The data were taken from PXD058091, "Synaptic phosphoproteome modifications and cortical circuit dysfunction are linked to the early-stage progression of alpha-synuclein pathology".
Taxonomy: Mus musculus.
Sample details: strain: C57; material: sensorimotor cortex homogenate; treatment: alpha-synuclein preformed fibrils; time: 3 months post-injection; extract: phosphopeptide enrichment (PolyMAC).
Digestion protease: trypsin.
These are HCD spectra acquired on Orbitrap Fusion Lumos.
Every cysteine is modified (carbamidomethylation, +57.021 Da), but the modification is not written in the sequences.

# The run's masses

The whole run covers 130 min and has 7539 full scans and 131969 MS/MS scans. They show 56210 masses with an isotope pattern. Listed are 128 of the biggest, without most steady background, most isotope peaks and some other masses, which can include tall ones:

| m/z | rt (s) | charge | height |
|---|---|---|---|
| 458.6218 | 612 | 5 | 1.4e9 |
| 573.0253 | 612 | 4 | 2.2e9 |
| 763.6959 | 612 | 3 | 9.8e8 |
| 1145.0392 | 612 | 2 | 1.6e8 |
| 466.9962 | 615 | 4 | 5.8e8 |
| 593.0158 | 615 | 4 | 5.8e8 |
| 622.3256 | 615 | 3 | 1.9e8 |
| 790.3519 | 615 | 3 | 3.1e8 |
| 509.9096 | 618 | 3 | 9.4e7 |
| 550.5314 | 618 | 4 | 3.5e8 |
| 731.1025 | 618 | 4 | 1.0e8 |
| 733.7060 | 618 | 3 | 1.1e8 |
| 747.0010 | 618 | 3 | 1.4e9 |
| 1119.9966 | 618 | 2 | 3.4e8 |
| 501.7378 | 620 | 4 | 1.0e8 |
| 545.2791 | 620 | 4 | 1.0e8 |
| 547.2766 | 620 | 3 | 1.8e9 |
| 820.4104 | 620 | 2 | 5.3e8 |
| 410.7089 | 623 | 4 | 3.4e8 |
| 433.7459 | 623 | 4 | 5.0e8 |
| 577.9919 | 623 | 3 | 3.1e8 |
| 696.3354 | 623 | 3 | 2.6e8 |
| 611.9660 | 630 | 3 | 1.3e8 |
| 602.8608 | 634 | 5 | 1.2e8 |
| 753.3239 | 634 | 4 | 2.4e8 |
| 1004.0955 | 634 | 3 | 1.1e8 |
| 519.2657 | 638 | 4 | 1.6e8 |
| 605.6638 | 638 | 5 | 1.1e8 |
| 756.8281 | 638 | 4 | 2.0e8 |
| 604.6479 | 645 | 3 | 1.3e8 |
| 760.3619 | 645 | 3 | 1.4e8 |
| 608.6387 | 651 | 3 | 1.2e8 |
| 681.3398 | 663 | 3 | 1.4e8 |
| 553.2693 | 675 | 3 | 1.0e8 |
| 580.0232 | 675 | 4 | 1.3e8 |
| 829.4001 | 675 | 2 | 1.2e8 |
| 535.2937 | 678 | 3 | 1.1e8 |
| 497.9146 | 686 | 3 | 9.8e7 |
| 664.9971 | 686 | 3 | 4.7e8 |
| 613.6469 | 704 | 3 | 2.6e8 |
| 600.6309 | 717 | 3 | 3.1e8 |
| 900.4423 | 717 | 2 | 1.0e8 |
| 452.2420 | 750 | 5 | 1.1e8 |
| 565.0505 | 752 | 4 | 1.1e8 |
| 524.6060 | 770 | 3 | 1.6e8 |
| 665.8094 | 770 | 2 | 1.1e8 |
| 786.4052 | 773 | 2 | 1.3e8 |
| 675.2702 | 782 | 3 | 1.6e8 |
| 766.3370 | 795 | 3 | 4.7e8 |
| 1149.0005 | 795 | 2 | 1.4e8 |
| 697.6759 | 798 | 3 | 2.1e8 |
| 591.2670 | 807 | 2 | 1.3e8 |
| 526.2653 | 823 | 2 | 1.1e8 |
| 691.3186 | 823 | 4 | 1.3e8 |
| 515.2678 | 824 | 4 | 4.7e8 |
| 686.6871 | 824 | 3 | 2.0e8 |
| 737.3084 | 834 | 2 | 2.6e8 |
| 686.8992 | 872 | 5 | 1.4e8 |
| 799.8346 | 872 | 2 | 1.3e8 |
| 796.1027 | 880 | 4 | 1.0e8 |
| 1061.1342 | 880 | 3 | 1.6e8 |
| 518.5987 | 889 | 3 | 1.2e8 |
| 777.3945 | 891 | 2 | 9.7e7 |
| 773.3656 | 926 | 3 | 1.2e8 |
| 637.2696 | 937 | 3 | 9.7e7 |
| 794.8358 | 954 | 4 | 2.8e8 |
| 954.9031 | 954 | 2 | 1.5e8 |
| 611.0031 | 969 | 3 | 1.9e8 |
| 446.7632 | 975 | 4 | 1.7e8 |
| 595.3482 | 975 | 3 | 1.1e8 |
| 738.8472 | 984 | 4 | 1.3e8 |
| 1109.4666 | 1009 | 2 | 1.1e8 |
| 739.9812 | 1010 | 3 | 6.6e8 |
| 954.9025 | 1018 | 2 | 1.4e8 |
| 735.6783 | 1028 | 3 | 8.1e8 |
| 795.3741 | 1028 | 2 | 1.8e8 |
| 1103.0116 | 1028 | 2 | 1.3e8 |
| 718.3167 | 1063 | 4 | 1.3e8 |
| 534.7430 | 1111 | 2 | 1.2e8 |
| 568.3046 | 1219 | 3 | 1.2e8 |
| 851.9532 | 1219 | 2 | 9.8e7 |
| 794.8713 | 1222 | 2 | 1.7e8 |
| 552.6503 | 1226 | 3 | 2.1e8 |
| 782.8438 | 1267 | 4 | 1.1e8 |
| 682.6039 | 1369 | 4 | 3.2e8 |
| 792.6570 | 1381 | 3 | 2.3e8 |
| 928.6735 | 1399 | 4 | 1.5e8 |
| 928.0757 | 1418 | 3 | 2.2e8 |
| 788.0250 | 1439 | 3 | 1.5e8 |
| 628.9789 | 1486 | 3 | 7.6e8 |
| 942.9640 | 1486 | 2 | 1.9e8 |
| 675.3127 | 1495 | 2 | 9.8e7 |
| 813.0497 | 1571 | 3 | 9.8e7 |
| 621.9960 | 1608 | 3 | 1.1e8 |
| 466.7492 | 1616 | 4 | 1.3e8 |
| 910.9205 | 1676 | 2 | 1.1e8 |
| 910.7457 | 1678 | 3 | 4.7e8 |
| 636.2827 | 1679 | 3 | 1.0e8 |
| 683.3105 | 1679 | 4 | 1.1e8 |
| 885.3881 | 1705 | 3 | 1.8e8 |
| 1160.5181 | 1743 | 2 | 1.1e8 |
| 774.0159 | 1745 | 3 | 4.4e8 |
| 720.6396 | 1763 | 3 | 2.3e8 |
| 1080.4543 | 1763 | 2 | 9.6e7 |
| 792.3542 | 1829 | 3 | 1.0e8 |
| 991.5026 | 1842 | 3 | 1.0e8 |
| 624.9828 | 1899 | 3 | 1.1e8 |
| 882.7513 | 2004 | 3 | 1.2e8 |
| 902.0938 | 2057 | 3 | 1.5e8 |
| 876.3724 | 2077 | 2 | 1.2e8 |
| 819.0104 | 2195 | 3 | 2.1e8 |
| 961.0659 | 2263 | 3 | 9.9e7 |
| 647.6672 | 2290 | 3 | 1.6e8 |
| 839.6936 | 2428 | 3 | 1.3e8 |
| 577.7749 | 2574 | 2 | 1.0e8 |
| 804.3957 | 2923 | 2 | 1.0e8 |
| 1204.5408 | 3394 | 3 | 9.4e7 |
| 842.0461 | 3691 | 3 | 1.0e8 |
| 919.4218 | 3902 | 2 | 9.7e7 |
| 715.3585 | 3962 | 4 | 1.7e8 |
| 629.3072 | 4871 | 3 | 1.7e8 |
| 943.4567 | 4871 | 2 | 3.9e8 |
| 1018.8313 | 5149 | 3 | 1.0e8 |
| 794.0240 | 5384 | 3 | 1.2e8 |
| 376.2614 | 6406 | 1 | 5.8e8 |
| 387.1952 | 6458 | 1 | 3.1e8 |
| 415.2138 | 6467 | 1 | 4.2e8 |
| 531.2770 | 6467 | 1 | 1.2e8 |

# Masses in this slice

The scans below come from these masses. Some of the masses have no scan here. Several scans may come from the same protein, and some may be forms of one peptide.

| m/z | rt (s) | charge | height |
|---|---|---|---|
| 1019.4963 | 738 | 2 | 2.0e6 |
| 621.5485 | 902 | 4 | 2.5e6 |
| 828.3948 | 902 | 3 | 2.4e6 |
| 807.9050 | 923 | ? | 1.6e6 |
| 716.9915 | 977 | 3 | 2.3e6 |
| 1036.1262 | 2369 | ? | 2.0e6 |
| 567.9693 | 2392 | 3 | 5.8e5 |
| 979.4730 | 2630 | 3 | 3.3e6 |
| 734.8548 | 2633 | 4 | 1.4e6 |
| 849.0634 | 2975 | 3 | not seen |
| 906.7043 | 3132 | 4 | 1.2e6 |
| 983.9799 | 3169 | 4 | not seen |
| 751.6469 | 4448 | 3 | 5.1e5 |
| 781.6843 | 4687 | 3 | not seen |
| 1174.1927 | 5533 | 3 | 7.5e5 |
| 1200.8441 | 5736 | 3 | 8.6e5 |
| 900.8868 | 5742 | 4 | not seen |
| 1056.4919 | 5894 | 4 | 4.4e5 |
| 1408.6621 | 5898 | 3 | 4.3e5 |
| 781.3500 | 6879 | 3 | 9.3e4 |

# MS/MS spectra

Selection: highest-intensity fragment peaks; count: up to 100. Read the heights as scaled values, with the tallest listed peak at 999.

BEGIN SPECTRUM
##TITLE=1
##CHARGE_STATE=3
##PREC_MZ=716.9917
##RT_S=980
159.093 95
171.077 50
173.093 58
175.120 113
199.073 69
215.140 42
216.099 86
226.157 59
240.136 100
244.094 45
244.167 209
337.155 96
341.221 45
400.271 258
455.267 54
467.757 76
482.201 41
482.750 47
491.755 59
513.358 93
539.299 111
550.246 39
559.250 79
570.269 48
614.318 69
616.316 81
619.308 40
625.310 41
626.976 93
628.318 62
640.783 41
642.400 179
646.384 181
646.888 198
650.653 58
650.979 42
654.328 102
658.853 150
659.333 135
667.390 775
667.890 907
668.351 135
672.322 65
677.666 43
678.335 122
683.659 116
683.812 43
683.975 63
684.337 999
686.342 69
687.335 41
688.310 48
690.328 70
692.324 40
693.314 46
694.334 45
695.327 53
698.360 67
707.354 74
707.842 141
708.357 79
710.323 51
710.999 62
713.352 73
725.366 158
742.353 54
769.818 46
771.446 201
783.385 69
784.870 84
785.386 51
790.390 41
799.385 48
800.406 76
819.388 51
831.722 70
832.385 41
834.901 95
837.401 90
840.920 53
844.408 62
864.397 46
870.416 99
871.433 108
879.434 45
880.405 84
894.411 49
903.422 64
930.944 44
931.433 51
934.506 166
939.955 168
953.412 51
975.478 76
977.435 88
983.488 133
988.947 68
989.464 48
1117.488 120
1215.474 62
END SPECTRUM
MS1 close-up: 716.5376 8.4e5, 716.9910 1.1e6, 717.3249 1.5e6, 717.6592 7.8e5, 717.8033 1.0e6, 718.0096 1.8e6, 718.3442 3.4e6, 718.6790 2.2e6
Peptide call: TAS[+79.9663]ETRSEGSEYEEIPKR (fairly high, 85%); alternatively TASET[+79.9663]RSEGSEYEEIPKR (very low, 5%)
Peak identities for the first candidate:
* 684.34 = parent-H3PO4+++
* 400.27 = y_3
* 771.45 = y_6
* 642.40 = y_5
* 939.96 = y_16-H3PO4++
* 934.51 = y_7
* 1117.49 = b_11-H3PO4
* 175.12 = y_1
* 513.36 = y_4
* 559.25 = b_11-H3PO4++
* 467.76 = y_7++
* 975.48 = y_17-H3PO4++
* 988.95 = y_16++
* 1215.47 = b_11
* 628.32 = b_6-H3PO4
* 711.00 = parent-H2O+++
* 173.09 = b_2
* 840.92 = y_14++
* 769.82 = b_14-H3PO4++
* 640.78 = b_12-H3PO4++
* 790.39 = y_13++

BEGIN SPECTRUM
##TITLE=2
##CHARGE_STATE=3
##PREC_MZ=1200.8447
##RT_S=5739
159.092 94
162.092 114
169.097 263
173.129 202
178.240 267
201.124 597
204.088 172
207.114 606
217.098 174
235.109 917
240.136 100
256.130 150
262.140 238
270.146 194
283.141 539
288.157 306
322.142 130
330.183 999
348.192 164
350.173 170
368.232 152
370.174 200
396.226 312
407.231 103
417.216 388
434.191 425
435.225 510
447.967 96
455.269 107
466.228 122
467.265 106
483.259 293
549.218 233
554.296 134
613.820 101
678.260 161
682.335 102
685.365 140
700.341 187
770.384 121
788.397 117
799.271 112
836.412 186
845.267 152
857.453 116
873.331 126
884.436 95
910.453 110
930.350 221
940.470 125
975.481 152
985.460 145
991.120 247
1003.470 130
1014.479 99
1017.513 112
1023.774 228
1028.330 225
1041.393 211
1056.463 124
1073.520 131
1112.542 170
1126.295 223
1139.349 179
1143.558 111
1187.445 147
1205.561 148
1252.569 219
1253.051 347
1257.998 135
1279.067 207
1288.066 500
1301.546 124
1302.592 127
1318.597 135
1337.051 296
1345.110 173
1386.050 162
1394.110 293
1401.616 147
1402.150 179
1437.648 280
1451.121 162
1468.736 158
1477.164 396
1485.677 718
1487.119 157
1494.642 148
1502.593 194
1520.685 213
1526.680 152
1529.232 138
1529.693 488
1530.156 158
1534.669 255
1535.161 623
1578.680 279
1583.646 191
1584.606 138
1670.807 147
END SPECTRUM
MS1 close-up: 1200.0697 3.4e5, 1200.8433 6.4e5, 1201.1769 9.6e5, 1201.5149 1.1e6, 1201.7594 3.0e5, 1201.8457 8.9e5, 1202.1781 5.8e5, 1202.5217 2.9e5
Peptide call: FSISPANIASFSLTHLTDSDIEQGGS[+79.9663]S[+79.9663]EDGDKD (fairly high, 90%)
Peak identities:
* 330.18 = b_3-H2O
* 235.11 = b_2
* 1535.16 = b_29-H3PO4++
* 207.11 = a_2
* 283.14 = internal PAN
* 435.23 = b_4
* 434.19 = y_4
* 417.22 = b_4-H2O
* 396.23 = internal PANI
* 288.16 = internal SIS
* 1337.05 = y_25-H3PO4++
* 1534.67 = y_29-H3PO4++
* 262.14 = y_2
* 549.22 = y_5
* 1028.33 = y_10-H3PO4
* 1126.30 = y_10
* 370.17 = internal SPAN
* 270.15 = internal SIS-H2O
* 1583.65 = y_29++
* 700.34 = b_7-NH3
* 217.10 = b_2-H2O
* 348.19 = b_3
* 1386.05 = y_25++
* 678.26 = y_6
* 845.27 = y_7
* 256.13 = internal SPA
* 1258.00 = y_23-H3PO4++
* 554.30 = internal PANIAS
* 322.14 = internal SFS
* 1301.55 = y_24-H3PO4++
* 467.27 = internal PANIA
* 407.23 = a_4

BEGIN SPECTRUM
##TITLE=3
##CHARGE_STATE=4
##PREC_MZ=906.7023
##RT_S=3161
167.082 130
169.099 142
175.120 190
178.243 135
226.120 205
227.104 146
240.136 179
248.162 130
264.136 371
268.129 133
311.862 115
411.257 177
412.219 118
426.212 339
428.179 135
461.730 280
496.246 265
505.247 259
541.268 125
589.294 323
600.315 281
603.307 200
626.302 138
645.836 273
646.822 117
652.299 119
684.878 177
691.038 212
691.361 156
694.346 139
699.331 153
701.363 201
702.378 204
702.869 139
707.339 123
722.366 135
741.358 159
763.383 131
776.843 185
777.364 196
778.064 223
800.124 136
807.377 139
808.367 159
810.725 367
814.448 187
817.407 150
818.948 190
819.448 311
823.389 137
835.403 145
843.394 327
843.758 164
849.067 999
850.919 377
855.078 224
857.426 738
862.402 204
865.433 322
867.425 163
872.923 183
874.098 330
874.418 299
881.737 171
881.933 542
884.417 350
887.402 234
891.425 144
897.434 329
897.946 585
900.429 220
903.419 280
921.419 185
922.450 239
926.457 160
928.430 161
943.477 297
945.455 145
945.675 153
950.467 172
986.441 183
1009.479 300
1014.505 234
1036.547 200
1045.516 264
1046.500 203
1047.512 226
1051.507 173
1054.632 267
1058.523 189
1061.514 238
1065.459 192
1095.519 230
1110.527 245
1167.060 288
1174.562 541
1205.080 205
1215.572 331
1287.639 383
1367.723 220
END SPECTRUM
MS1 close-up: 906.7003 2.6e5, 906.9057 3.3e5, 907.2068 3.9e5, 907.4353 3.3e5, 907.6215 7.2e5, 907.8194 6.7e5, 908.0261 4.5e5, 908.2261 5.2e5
Peptide call: RHSGTSPQASPALLTEEGS[+79.9663]PTAPTDPILKPEETK via the M+1 peak (medium, 75%); alternatively anything else (very low, 25%)
Peak identities:
* 881.93 = b_17++
* 426.21 = b_8++
* 589.29 = b_12++
* 819.45 = y_15++ iso1
* 1009.48 = b_10
* 1167.06 = y_21++
* 461.73 = b_9++
* 645.84 = b_13++
* 1054.63 = y_9
* 496.25 = b_10-H2O++
* 505.25 = b_10++
* 1110.53 = y_20++
* 922.45 = b_9
* 702.38 = b_14++
* 603.31 = y_5
* 818.95 = y_15++
* 867.43 = y_33++++
* 626.30 = b_6
* 248.16 = y_2

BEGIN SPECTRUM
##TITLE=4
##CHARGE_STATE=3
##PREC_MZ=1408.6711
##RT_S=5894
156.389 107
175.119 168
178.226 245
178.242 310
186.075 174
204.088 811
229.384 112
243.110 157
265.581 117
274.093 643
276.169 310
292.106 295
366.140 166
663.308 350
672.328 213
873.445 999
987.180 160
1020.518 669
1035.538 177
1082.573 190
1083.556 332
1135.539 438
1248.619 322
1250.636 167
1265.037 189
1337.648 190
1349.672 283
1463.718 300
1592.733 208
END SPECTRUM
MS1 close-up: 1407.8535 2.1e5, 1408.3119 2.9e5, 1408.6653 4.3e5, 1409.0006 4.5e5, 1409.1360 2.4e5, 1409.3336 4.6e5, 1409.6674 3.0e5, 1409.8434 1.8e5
Peptide call: NAGFTSALLES[+79.9663]PQRGSESSELEFLENTLDFPLSQGDTR via the M+1 peak (low, 45%); alternatively NAGFTSALLESPQRGSES[+79.9663]SELEFLENTLDFPLSQGDTR via the M+1 peak (very low, 10%); alternatively NAGFTSALLESPQRGSESS[+79.9663]ELEFLENTLDFPLSQGDTR via the M+1 peak (very low, 10%); alternatively NAGFTSALLESPQRGS[+79.9663]ESSELEFLENTLDFPLSQGDTR via the M+1 peak (very low, 10%); alternatively anything else (very low, 25%)
Peak identities for the first candidate:
* 873.45 = y_8
* 1020.52 = y_9
* 1135.54 = y_10
* 663.31 = y_6
* 1248.62 = y_11
* 276.17 = y_2
* 1463.72 = y_13
* 1349.67 = y_12
* 175.12 = y_1
* 243.11 = b_3

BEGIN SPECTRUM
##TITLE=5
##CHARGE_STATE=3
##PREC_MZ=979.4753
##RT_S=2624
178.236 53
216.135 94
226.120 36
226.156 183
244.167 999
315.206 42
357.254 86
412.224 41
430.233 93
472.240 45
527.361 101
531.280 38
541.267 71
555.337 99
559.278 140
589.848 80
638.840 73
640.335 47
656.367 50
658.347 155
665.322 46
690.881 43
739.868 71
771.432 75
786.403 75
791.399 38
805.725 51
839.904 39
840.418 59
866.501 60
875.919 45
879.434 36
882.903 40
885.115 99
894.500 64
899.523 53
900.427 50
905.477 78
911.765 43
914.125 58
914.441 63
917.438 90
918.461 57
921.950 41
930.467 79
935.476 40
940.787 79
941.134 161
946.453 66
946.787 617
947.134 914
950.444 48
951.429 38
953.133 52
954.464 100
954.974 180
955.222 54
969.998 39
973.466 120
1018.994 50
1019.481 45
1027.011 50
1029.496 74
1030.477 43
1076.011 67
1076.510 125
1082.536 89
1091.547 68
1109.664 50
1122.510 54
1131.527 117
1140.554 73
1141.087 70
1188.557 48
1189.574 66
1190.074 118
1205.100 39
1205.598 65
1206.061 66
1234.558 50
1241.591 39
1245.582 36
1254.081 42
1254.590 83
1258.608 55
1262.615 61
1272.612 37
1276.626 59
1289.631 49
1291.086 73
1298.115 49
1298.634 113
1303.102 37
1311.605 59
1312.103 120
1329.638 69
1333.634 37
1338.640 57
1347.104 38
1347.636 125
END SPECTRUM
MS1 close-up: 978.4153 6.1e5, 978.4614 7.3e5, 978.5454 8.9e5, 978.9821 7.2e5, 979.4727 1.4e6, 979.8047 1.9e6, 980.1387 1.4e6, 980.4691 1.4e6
Peptide call: VSKDEVQNEGTAAESDS[+79.9663]PLKEDGLLPK (fairly high, 95%)
Peak identities:
* 244.17 = y_2
* 226.16 = y_2-H2O
* 954.97 = y_18++ iso1
* 658.35 = b_6
* 559.28 = b_5
* 1076.51 = y_20++ iso1
* 1312.10 = y_24++ iso1
* 973.47 = parent-H2O+++
* 1190.07 = y_22++ iso1
* 1131.53 = y_21-NH3++
* 527.36 = y_5
* 954.46 = y_18++
* 555.34 = y_10++
* 216.14 = internal SK
* 430.23 = b_4
* 917.44 = y_17-NH3++
* 357.25 = y_3
* 1254.59 = y_23++ iso1
* 589.85 = y_11-H3PO4++
* 905.48 = y_18-H3PO4++
* 786.40 = b_7
* 771.43 = y_7
* 1029.50 = b_9
* 638.84 = y_11++
* 541.27 = b_5-H2O
* 739.87 = y_13++
* 1329.64 = b_13
* 1076.01 = y_20++
* 1189.57 = y_22++
* 946.45 = y_26+++
* 1205.60 = y_23-H3PO4++ iso1
* 1262.62 = y_24-H3PO4++
* 1311.61 = y_24++
* 1258.61 = b_12
* 899.52 = y_8
* 1109.66 = y_10
* 1027.01 = y_20-H3PO4++
* 1018.99 = y_19++
* 640.34 = b_6-H2O
* 665.32 = b_13++
* 690.88 = y_13-H3PO4++
* 315.21 = b_3
* 1254.08 = y_23++
* 412.22 = b_4-H2O
* 1241.59 = b_24-H3PO4++
* 1205.10 = y_23-H3PO4++
* 970.00 = y_19-H3PO4++
* 839.90 = y_15++
* 531.28 = a_5
* 1347.10 = b_25++
* 1303.10 = y_24-NH3++
* 1245.58 = y_23-NH3++

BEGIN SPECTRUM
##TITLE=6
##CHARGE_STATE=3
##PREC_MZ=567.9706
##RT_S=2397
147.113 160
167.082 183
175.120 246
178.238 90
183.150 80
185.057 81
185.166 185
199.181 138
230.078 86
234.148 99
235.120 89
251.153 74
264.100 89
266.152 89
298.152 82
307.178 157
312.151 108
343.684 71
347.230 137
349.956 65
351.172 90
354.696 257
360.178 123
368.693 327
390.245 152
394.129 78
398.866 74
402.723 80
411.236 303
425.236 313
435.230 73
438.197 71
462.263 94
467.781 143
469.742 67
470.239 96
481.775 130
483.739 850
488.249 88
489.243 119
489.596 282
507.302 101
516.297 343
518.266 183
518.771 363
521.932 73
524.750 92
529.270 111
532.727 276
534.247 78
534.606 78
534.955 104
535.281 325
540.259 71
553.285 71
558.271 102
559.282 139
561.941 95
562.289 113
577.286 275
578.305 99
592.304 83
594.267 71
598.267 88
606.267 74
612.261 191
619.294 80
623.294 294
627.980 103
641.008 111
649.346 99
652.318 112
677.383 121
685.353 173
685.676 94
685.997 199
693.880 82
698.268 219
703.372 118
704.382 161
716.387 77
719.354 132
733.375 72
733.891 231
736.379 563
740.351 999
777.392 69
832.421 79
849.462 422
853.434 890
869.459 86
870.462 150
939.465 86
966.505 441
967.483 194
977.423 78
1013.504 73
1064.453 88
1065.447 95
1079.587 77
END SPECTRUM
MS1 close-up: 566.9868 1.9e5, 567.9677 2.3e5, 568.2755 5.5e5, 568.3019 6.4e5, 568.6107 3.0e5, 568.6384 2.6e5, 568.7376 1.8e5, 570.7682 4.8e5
Peptide call: DNGKHALIIYDDLSK (high, 99%)
Peak identities:
* 740.35 = y_6
* 853.43 = y_7
* 736.38 = b_7
* 849.46 = b_8
* 368.69 = b_7++
* 425.24 = b_8++
* 623.29 = b_6
* 577.29 = y_5
* 147.11 = y_1
* 559.28 = y_5-H2O
* 347.23 = y_3
* 719.35 = b_7-NH3
* 481.78 = b_9++
* 360.18 = b_7-NH3++
* 562.29 = parent-NH3+++
* 312.15 = b_6++
* 234.15 = y_2
* 462.26 = y_4
* 230.08 = b_2
* 534.25 = b_5-H2O
* 394.13 = internal YDD
* 606.27 = b_6-NH3

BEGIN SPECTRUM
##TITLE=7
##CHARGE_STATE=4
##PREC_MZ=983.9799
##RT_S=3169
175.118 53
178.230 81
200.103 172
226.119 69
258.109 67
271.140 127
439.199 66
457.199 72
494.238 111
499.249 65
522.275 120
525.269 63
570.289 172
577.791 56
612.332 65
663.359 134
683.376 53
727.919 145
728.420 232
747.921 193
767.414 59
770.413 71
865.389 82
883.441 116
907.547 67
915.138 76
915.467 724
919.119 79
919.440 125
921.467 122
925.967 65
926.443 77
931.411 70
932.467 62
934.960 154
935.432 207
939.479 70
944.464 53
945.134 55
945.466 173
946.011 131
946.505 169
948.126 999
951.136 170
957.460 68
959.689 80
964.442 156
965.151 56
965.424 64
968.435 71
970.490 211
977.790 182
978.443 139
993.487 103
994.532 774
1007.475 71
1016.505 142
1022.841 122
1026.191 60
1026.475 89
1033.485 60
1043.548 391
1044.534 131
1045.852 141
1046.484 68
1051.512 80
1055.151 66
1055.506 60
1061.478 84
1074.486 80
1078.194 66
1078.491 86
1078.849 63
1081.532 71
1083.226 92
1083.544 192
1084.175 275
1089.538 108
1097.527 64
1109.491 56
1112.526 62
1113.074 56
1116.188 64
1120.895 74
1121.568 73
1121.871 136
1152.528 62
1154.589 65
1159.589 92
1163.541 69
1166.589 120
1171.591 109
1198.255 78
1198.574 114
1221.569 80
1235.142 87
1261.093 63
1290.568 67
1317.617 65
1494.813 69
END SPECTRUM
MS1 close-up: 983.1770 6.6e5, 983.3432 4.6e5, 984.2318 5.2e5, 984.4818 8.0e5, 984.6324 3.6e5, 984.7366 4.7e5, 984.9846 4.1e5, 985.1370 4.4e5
Peptide call: GAAAADLLSSS[+79.9663]PESQHGGTQPPGGGQPLLQPTKVDAAEGR (very low, 35%); alternatively GAAAADLLSSSPES[+79.9663]QHGGTQPPGGGQPLLQPTKVDAAEGR (very low, 30%); alternatively GAAAADLLSS[+79.9663]SPESQHGGTQPPGGGQPLLQPTKVDAAEGR (very low, 10%); alternatively GAAAADLLSSSPESQHGGT[+79.9663]QPPGGGQPLLQPTKVDAAEGR (very low, 10%); alternatively anything else (very low, 15%)
Peak identities for the first candidate:
* 994.53 = y_20++
* 1043.55 = y_10
* 1084.18 = y_32+++
* 970.49 = y_29+++
* 747.92 = y_14++
* 570.29 = b_7
* 200.10 = b_3
* 946.51 = y_9
* 1121.87 = y_33+++
* 663.36 = y_20+++
* 946.01 = y_19++
* 271.14 = b_4
* 522.28 = y_10++
* 494.24 = internal PPGGGQ
* 1171.59 = y_11
* 1078.49 = b_24-H3PO4++
* 1061.48 = b_22-H2O++
* 1221.57 = y_36+++
* 926.44 = b_11-H3PO4
* 457.20 = b_6
* 770.41 = b_9
* 1494.81 = y_14
* 258.11 = internal AAD
* 1055.15 = y_31+++
* 439.20 = b_6-H2O
* 612.33 = internal PTKVDA
* 1154.59 = y_11-NH3
* 577.79 = y_11-NH3++
* 175.12 = y_1
* 683.38 = b_8

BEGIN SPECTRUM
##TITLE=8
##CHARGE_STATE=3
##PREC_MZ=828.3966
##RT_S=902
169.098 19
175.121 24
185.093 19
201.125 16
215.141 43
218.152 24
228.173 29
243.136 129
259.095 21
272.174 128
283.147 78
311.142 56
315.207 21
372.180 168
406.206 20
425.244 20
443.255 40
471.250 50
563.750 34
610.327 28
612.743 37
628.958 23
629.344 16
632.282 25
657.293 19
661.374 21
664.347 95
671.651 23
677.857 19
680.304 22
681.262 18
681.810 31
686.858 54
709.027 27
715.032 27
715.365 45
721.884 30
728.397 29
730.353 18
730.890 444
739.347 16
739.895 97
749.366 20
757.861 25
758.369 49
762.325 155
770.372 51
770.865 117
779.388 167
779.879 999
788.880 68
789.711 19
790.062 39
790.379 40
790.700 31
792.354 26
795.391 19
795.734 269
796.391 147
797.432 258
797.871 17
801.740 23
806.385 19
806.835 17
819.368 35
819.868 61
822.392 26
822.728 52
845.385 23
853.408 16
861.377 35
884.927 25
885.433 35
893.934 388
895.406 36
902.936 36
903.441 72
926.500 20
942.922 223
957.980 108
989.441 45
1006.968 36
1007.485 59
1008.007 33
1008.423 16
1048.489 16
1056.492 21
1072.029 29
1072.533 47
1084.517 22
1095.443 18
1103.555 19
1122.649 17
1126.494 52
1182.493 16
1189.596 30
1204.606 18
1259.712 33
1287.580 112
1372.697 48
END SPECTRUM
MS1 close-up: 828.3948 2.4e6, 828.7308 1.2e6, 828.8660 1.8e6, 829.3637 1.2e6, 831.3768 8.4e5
Peptide call: LEEVKPVVEVHHQS[+79.9663]EQESSGR (high, 99%)
Peak identities:
* 893.93 = y_16-H3PO4++
* 795.73 = parent-H3PO4+++
* 797.43 = b_14-H3PO4++
* 942.92 = y_16++
* 372.18 = b_3
* 243.14 = b_2
* 957.98 = y_17-H3PO4++
* 1126.49 = y_10-H3PO4
* 822.73 = parent-NH3+++
* 471.25 = b_4
* 1072.53 = y_19-H3PO4++ iso1
* 989.44 = y_9-H3PO4
* 215.14 = a_2
* 443.26 = a_4
* 612.74 = y_10++
* 1006.97 = y_17++
* 861.38 = y_8-H3PO4
* 563.75 = y_10-H3PO4++
* 1259.71 = b_11
* 681.81 = y_12-H3PO4++
* 790.70 = y_20+++
* 1072.03 = y_19-H3PO4++
* 792.35 = y_7
* 822.39 = parent-H2O+++
* 632.28 = y_11-H3PO4++
* 175.12 = y_1
* 661.37 = internal PVVEVH
* 1056.49 = y_18++
* 425.24 = internal PVVE
* 406.21 = y_4
* 681.26 = y_11++
* 1122.65 = b_10

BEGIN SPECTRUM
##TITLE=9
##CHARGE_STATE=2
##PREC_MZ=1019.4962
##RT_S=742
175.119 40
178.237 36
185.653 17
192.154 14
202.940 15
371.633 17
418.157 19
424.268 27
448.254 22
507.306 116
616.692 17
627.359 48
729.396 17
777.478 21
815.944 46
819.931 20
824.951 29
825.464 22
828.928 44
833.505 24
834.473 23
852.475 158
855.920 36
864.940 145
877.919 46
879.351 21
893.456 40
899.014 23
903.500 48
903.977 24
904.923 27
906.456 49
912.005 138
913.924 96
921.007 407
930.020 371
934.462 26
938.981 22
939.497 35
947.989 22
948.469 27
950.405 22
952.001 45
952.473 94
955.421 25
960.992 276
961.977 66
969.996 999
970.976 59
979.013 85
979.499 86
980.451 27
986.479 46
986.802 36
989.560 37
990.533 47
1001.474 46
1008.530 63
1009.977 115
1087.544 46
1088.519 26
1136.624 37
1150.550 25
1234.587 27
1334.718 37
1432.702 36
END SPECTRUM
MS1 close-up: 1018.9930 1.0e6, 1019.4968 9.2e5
Peptide call: LPGRT[+79.9663]PTKSS[+79.9663]PQPAAAAAR via the M+1 peak (low, 60%); alternatively LPGRT[+79.9663]PTKS[+79.9663]SPQPAAAAAR via the M+1 peak (very low, 25%)
Peak identities for the first candidate:
* 970.00 = parent-H3PO4++
* 852.48 = y_9
* 864.94 = y_17-H3PO4++
* 507.31 = b_5-H3PO4
* 1009.98 = parent-H2O++
* 913.92 = y_17++
* 1008.53 = y_11-H3PO4
* 627.36 = y_7
* 1001.47 = b_9-NH3
* 1087.54 = b_10-H3PO4
* 175.12 = y_1
* 1334.72 = y_14-H3PO4
* 1136.62 = y_12-H3PO4
* 1432.70 = y_14
* 1234.59 = y_12
* 424.27 = b_4
* 904.92 = y_17-H2O++
* 833.51 = b_8-H3PO4

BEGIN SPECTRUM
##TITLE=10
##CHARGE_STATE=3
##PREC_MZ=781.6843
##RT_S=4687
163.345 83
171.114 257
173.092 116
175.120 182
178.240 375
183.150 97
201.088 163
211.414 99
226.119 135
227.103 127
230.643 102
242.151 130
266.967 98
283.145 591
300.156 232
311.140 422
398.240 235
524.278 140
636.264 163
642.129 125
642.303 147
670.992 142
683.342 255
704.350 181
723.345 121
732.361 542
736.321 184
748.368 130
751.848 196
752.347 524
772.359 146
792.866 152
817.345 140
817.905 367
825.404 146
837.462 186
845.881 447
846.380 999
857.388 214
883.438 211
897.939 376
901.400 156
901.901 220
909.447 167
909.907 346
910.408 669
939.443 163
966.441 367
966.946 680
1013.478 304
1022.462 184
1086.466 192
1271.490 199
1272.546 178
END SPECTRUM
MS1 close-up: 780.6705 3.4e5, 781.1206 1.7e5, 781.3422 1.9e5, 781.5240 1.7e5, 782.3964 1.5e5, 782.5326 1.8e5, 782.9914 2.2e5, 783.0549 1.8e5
Peptide call: AVEAEEELTVAYGYDHS[+79.9663]PPGK via the M+1 peak (low, 40%); alternatively AVEAEEELTVAY[+79.9663]GYDHSPPGK via the M+1 peak (very low, 35%); alternatively AVEAEEELTVAYGY[+79.9663]DHSPPGK via the M+1 peak (very low, 15%)
Peak identities for the first candidate:
* 171.11 = b_2
* 398.24 = y_4
* 300.16 = b_3
* 857.39 = y_15++
* 1086.47 = y_19++
* 736.32 = y_13++
* 939.44 = y_9-H3PO4
* 636.26 = y_11++
* 792.87 = y_14++
* 817.35 = y_7

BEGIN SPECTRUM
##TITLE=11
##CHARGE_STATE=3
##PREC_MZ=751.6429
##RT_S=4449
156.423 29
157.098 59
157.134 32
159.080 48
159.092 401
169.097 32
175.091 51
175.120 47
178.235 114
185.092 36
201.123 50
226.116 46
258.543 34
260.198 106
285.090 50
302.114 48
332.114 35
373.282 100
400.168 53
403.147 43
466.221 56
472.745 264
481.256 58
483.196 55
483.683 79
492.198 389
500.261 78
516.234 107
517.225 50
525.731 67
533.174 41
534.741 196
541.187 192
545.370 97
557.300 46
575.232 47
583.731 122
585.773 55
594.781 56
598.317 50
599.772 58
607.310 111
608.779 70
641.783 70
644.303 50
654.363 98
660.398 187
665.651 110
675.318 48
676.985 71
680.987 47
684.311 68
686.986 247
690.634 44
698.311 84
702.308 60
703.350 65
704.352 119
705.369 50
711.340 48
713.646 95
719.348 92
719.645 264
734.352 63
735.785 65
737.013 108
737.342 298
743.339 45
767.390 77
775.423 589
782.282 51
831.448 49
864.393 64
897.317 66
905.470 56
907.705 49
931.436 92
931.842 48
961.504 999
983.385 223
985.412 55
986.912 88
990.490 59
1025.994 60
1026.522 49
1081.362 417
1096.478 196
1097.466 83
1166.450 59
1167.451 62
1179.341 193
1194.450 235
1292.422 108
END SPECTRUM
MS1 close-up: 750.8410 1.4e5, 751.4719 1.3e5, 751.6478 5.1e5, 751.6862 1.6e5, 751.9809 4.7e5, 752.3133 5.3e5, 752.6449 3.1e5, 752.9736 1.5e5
Peptide call: RGTGQS[+79.9663]DDS[+79.9663]DIWDDTALIK (fairly high, 90%)
Peak identities:
* 961.50 = y_8
* 775.42 = y_7
* 1081.36 = b_10-H3PO4
* 159.09 = W immonium
* 472.75 = y_8-NH3++
* 1194.45 = b_11-H3PO4
* 1179.34 = b_10
* 541.19 = b_10-H3PO4++
* 660.40 = y_6
* 1292.42 = b_11
* 260.20 = y_2
* 373.28 = y_3
* 545.37 = y_5
* 500.26 = b_5
* 684.31 = b_7-H3PO4
* 897.32 = b_8
* 481.26 = y_8++
* 400.17 = b_8-H3PO4++
* 782.28 = b_7
* 302.11 = internal WD
* 403.15 = internal DDTA

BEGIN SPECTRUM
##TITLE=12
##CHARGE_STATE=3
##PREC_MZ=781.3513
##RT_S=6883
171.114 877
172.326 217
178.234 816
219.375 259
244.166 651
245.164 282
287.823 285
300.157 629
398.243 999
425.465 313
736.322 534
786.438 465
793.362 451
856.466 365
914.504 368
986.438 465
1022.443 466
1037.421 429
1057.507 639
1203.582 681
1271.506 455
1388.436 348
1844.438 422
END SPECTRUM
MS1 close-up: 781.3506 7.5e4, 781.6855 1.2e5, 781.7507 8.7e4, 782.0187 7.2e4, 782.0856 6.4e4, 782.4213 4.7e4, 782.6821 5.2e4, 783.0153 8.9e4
Peptide call: AVEAEEELTVAYGY[+79.9663]DHSPPGK (medium, 80%); alternatively AVEAEEELTVAYGYDHS[+79.9663]PPGK (very low, 5%); alternatively anything else (very low, 15%)
Peak identities for the first candidate:
* 398.24 = y_4
* 171.11 = b_2
* 300.16 = b_3
* 736.32 = y_13++
* 986.44 = y_17++
* 1271.51 = y_11
* 1037.42 = y_9

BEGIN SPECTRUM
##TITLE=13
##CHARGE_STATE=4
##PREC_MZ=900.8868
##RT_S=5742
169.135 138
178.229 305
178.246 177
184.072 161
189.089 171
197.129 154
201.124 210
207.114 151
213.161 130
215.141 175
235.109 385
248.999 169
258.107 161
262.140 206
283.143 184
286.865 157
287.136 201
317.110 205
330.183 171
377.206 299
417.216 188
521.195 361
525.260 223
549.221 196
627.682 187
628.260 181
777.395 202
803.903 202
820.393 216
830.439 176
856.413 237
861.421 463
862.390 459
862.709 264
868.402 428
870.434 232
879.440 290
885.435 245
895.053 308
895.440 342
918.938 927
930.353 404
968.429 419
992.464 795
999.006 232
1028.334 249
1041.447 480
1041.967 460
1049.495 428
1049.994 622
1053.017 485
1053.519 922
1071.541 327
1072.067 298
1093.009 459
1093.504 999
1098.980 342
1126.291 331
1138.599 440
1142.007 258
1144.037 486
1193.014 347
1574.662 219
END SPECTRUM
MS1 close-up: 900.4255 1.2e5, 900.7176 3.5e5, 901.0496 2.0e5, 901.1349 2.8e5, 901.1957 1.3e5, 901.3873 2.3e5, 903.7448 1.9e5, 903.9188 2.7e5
The same neutral mass as scan 2, at another charge and at about the same time. Recurring here: that scan's b_2, y_2, y_5 and y_10.
Peptide call: FSISPANIASFSLTHLTDSDIEQGGS[+79.9663]S[+79.9663]EDGDKD (fairly high, 85%); alternatively anything else (very low, 15%)
Peak identities:
* 1053.52 = b_20++ iso1
* 1053.02 = b_20++
* 235.11 = b_2
* 1126.29 = y_10
* 1028.33 = y_10-H3PO4
* 1574.66 = y_29-H2O++
* 262.14 = y_2
* 549.22 = y_5
* 417.22 = b_4-H2O
* 627.68 = y_11++
* 830.44 = b_8
* 189.09 = y_3++
* 330.18 = b_3-H2O
* 207.11 = a_2

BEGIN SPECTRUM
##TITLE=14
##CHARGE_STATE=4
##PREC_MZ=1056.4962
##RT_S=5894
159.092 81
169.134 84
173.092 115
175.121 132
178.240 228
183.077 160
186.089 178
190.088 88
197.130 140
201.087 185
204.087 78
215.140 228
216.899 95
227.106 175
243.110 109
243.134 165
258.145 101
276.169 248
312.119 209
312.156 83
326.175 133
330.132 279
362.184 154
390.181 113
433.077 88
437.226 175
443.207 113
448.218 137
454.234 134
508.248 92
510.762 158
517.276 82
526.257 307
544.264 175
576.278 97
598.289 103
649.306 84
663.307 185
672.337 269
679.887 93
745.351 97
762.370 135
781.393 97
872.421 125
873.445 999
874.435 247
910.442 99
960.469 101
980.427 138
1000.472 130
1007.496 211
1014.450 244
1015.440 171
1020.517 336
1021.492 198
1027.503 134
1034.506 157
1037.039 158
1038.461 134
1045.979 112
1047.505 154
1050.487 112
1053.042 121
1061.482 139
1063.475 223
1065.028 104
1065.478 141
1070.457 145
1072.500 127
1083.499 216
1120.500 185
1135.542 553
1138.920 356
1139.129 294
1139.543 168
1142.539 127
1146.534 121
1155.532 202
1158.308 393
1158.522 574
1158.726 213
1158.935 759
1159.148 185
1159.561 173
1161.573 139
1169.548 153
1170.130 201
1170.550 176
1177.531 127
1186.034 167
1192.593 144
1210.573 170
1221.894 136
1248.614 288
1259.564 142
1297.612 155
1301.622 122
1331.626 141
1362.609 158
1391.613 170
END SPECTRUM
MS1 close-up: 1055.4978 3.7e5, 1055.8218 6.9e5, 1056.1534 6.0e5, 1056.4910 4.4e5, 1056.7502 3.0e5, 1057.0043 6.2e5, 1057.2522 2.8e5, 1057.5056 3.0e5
Peptide call: NAGFTSALLES[+79.9663]PQRGSESSELEFLENTLDFPLSQGDTR (low, 60%); alternatively NAGFTSALLESPQRGS[+79.9663]ESSELEFLENTLDFPLSQGDTR (very low, 10%); alternatively NAGFTSALLESPQRGSES[+79.9663]SELEFLENTLDFPLSQGDTR (very low, 10%); alternatively NAGFTSALLESPQRGSESS[+79.9663]ELEFLENTLDFPLSQGDTR (very low, 10%)
Peak identities for the first candidate:
* 873.45 = y_8
* 1135.54 = y_10
* 1020.52 = y_9
* 1248.61 = y_11
* 276.17 = y_2
* 663.31 = y_6
* 186.09 = b_2
* 437.23 = y_8++
* 1210.57 = b_23-H3PO4++
* 1186.03 = b_22++
* 510.76 = y_9++
* 362.18 = a_4
* 1259.56 = b_23++
* 1331.63 = b_25-H3PO4++
* 448.22 = y_4
* 762.37 = b_8
* 175.12 = y_1
* 1177.53 = b_22-NH3++
* 390.18 = b_4
* 243.11 = b_3
* 598.29 = internal PLSQGD
* 576.28 = y_5
* 745.35 = b_8-NH3
* 649.31 = b_7

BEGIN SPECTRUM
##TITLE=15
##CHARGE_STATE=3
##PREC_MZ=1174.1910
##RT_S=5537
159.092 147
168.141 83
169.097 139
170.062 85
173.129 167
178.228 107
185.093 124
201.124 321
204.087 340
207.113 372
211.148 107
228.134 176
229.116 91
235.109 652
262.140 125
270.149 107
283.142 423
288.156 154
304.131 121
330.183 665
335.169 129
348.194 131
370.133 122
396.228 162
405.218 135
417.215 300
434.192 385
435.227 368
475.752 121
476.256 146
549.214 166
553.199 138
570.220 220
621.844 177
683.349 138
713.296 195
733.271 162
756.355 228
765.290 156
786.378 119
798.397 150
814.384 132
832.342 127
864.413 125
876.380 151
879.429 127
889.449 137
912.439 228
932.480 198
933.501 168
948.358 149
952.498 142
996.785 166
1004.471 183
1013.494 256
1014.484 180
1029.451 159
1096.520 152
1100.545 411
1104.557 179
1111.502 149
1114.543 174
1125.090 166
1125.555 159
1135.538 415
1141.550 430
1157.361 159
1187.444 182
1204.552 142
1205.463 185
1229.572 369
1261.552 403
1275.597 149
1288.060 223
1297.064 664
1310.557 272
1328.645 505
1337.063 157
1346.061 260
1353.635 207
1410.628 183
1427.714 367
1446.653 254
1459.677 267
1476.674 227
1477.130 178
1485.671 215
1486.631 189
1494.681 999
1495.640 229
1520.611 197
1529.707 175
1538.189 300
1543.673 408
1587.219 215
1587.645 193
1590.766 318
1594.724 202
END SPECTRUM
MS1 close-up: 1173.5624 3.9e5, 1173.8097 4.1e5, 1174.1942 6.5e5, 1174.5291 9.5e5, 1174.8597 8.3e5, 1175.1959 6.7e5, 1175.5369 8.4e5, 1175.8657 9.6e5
Compared with scan 2, the neutral mass is about 79.96 Da lighter. Shared peaks include that scan's b_2, b_3, b_4, y_2, y_4 and y_5. Moved by the same mass, divided by the ion's charge: that scan's y_7 to 765.29, y_25++ to 1346.06, y_29++ to 1543.67.
Peptide call: FSISPANIASFSLTHLTDSDIEQGGS[+79.9663]SEDGDKD (medium, 80%); alternatively FSISPANIASFSLTHLTDSDIEQGGSS[+79.9663]EDGDKD (very low, 10%)
Peak identities for the first candidate:
* 1494.68 = y_29-H3PO4++
* 330.18 = b_3-H2O
* 1297.06 = y_25-H3PO4++
* 235.11 = b_2
* 283.14 = internal PAN
* 1100.55 = b_21-H2O++
* 1543.67 = y_29++
* 1261.55 = y_24-H3PO4++
* 434.19 = y_4
* 207.11 = a_2
* 435.23 = b_4
* 417.22 = b_4-H2O
* 1538.19 = y_30-H3PO4++
* 1310.56 = y_24++
* 1346.06 = y_25++
* 1594.72 = y_31-H3PO4++
* 1520.61 = y_15-H3PO4
* 1486.63 = y_28-NH3++
* 1205.46 = y_12-H3PO4
* 1410.63 = y_27-H3PO4++
* 549.21 = y_5
* 396.23 = internal PANI
* 1157.36 = y_11-NH3
* 1337.06 = y_25-H2O++
* 765.29 = y_7
* 288.16 = internal SIS
* 948.36 = y_10-H3PO4
* 348.19 = b_3
* 262.14 = y_2
* 270.15 = internal SIS-H2O

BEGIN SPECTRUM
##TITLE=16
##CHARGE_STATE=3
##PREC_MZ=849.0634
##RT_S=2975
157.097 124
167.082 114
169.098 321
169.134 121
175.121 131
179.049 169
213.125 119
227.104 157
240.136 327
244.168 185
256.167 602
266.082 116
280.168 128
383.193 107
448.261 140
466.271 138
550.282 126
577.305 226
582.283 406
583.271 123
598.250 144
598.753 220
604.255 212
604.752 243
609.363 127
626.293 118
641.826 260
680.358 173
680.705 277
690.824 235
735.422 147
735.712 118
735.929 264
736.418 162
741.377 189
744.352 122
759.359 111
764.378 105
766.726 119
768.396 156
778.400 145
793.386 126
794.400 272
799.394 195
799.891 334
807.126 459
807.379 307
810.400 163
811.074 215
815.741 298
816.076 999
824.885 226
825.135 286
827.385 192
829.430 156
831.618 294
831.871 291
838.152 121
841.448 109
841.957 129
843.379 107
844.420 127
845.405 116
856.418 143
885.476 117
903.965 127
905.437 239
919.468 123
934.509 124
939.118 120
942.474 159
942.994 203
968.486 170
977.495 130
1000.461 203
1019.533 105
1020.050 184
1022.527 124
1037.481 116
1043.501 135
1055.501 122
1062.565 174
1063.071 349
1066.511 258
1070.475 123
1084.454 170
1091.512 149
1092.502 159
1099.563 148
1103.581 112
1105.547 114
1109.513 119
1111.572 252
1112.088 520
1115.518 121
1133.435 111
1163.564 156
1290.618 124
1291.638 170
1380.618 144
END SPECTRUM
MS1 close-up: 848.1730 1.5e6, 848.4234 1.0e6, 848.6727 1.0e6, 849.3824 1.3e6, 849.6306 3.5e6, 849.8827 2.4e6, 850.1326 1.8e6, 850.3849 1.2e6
Peptide call: S[+79.9663]RSERDVLLDEPPQGLYDAM[+15.9949]R via the M+2 peak (very low, 35%); alternatively SRS[+79.9663]ERDVLLDEPPQGLYDAM[+15.9949]R via the M+2 peak (very low, 5%); alternatively anything else (low, 60%)
Peak identities for the first candidate:
* 816.08 = parent-H3PO4+++ iso1
* 582.28 = y_10++
* 815.74 = parent-H3PO4+++
* 641.83 = b_11-H3PO4++
* 1066.51 = y_9
* 690.82 = b_11++
* 577.31 = b_10-H3PO4++
* 1163.56 = y_10
* 1099.56 = y_10-CH4SO
* 1380.62 = b_11
* 175.12 = y_1
* 550.28 = y_10-CH4SO++
* 626.29 = b_10++
* 843.38 = b_14-NH3++

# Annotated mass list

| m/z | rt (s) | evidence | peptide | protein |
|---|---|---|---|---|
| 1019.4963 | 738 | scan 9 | LPGRT[+79.9663]PTKSS[+79.9663]PQPAAAAAR via the M+1 peak (site uncertain) | RIKEN cDNA B630019K06 gene (Q7TNS5) |
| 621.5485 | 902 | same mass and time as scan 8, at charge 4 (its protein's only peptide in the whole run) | LEEVKPVVEVHHQS[+79.9663]EQESSGR | Dst (rests on one peptide) |
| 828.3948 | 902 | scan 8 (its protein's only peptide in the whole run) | LEEVKPVVEVHHQS[+79.9663]EQESSGR | Dst (rests on one peptide) |
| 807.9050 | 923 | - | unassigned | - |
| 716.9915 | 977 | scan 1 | TAS[+79.9663]ETRSEGSEYEEIPKR (site uncertain) | Prrc2a |
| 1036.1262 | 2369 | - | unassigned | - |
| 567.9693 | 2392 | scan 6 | DNGKHALIIYDDLSK | Atp5f1a |
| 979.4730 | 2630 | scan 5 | VSKDEVQNEGTAAESDS[+79.9663]PLKEDGLLPK | Ccar2 |
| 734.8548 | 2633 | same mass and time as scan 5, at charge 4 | VSKDEVQNEGTAAESDS[+79.9663]PLKEDGLLPK | Ccar2 |
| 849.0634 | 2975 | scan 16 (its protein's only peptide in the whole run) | S[+79.9663]RSERDVLLDEPPQGLYDAM[+15.9949]R via the M+2 peak (only a guess) | Slc18a3, if the peptide is right (rests on one peptide) |
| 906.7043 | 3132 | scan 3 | RHSGTSPQASPALLTEEGS[+79.9663]PTAPTDPILKPEETK via the M+1 peak (uncertain) | Lmtk2, if the peptide is right |
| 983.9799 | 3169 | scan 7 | GAAAADLLSSS[+79.9663]PESQHGGTQPPGGGQPLLQPTKVDAAEGR (site uncertain) | Ptpn23 |
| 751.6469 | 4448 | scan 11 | RGTGQS[+79.9663]DDS[+79.9663]DIWDDTALIK | Smn1 |
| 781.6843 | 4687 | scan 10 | AVEAEEELTVAYGYDHS[+79.9663]PPGK via the M+1 peak (site uncertain) | Setd7 |
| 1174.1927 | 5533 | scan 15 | FSISPANIASFSLTHLTDSDIEQGGS[+79.9663]SEDGDKD (site uncertain) | Lmtk2 |
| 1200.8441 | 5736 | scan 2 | FSISPANIASFSLTHLTDSDIEQGGS[+79.9663]S[+79.9663]EDGDKD | Lmtk2 |
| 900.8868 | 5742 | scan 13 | FSISPANIASFSLTHLTDSDIEQGGS[+79.9663]S[+79.9663]EDGDKD | Lmtk2 |
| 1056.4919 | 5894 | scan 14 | NAGFTSALLES[+79.9663]PQRGSESSELEFLENTLDFPLSQGDTR (site uncertain) | Lmtk2 |
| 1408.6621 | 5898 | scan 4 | NAGFTSALLES[+79.9663]PQRGSESSELEFLENTLDFPLSQGDTR via the M+1 peak (only a guess) | Lmtk2, if the peptide is right |
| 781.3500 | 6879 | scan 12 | AVEAEEELTVAYGY[+79.9663]DHSPPGK (site uncertain) | Setd7 |

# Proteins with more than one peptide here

- Scans 2, 13, 14 and 15: 2 peptides of Serine/threonine-protein kinase LMTK2 (Lmtk2, Q3TYD6). These scans cover residues 732-769 and 1439-1471 of its 1471 residues. Scans 3 and 4 may belong here too.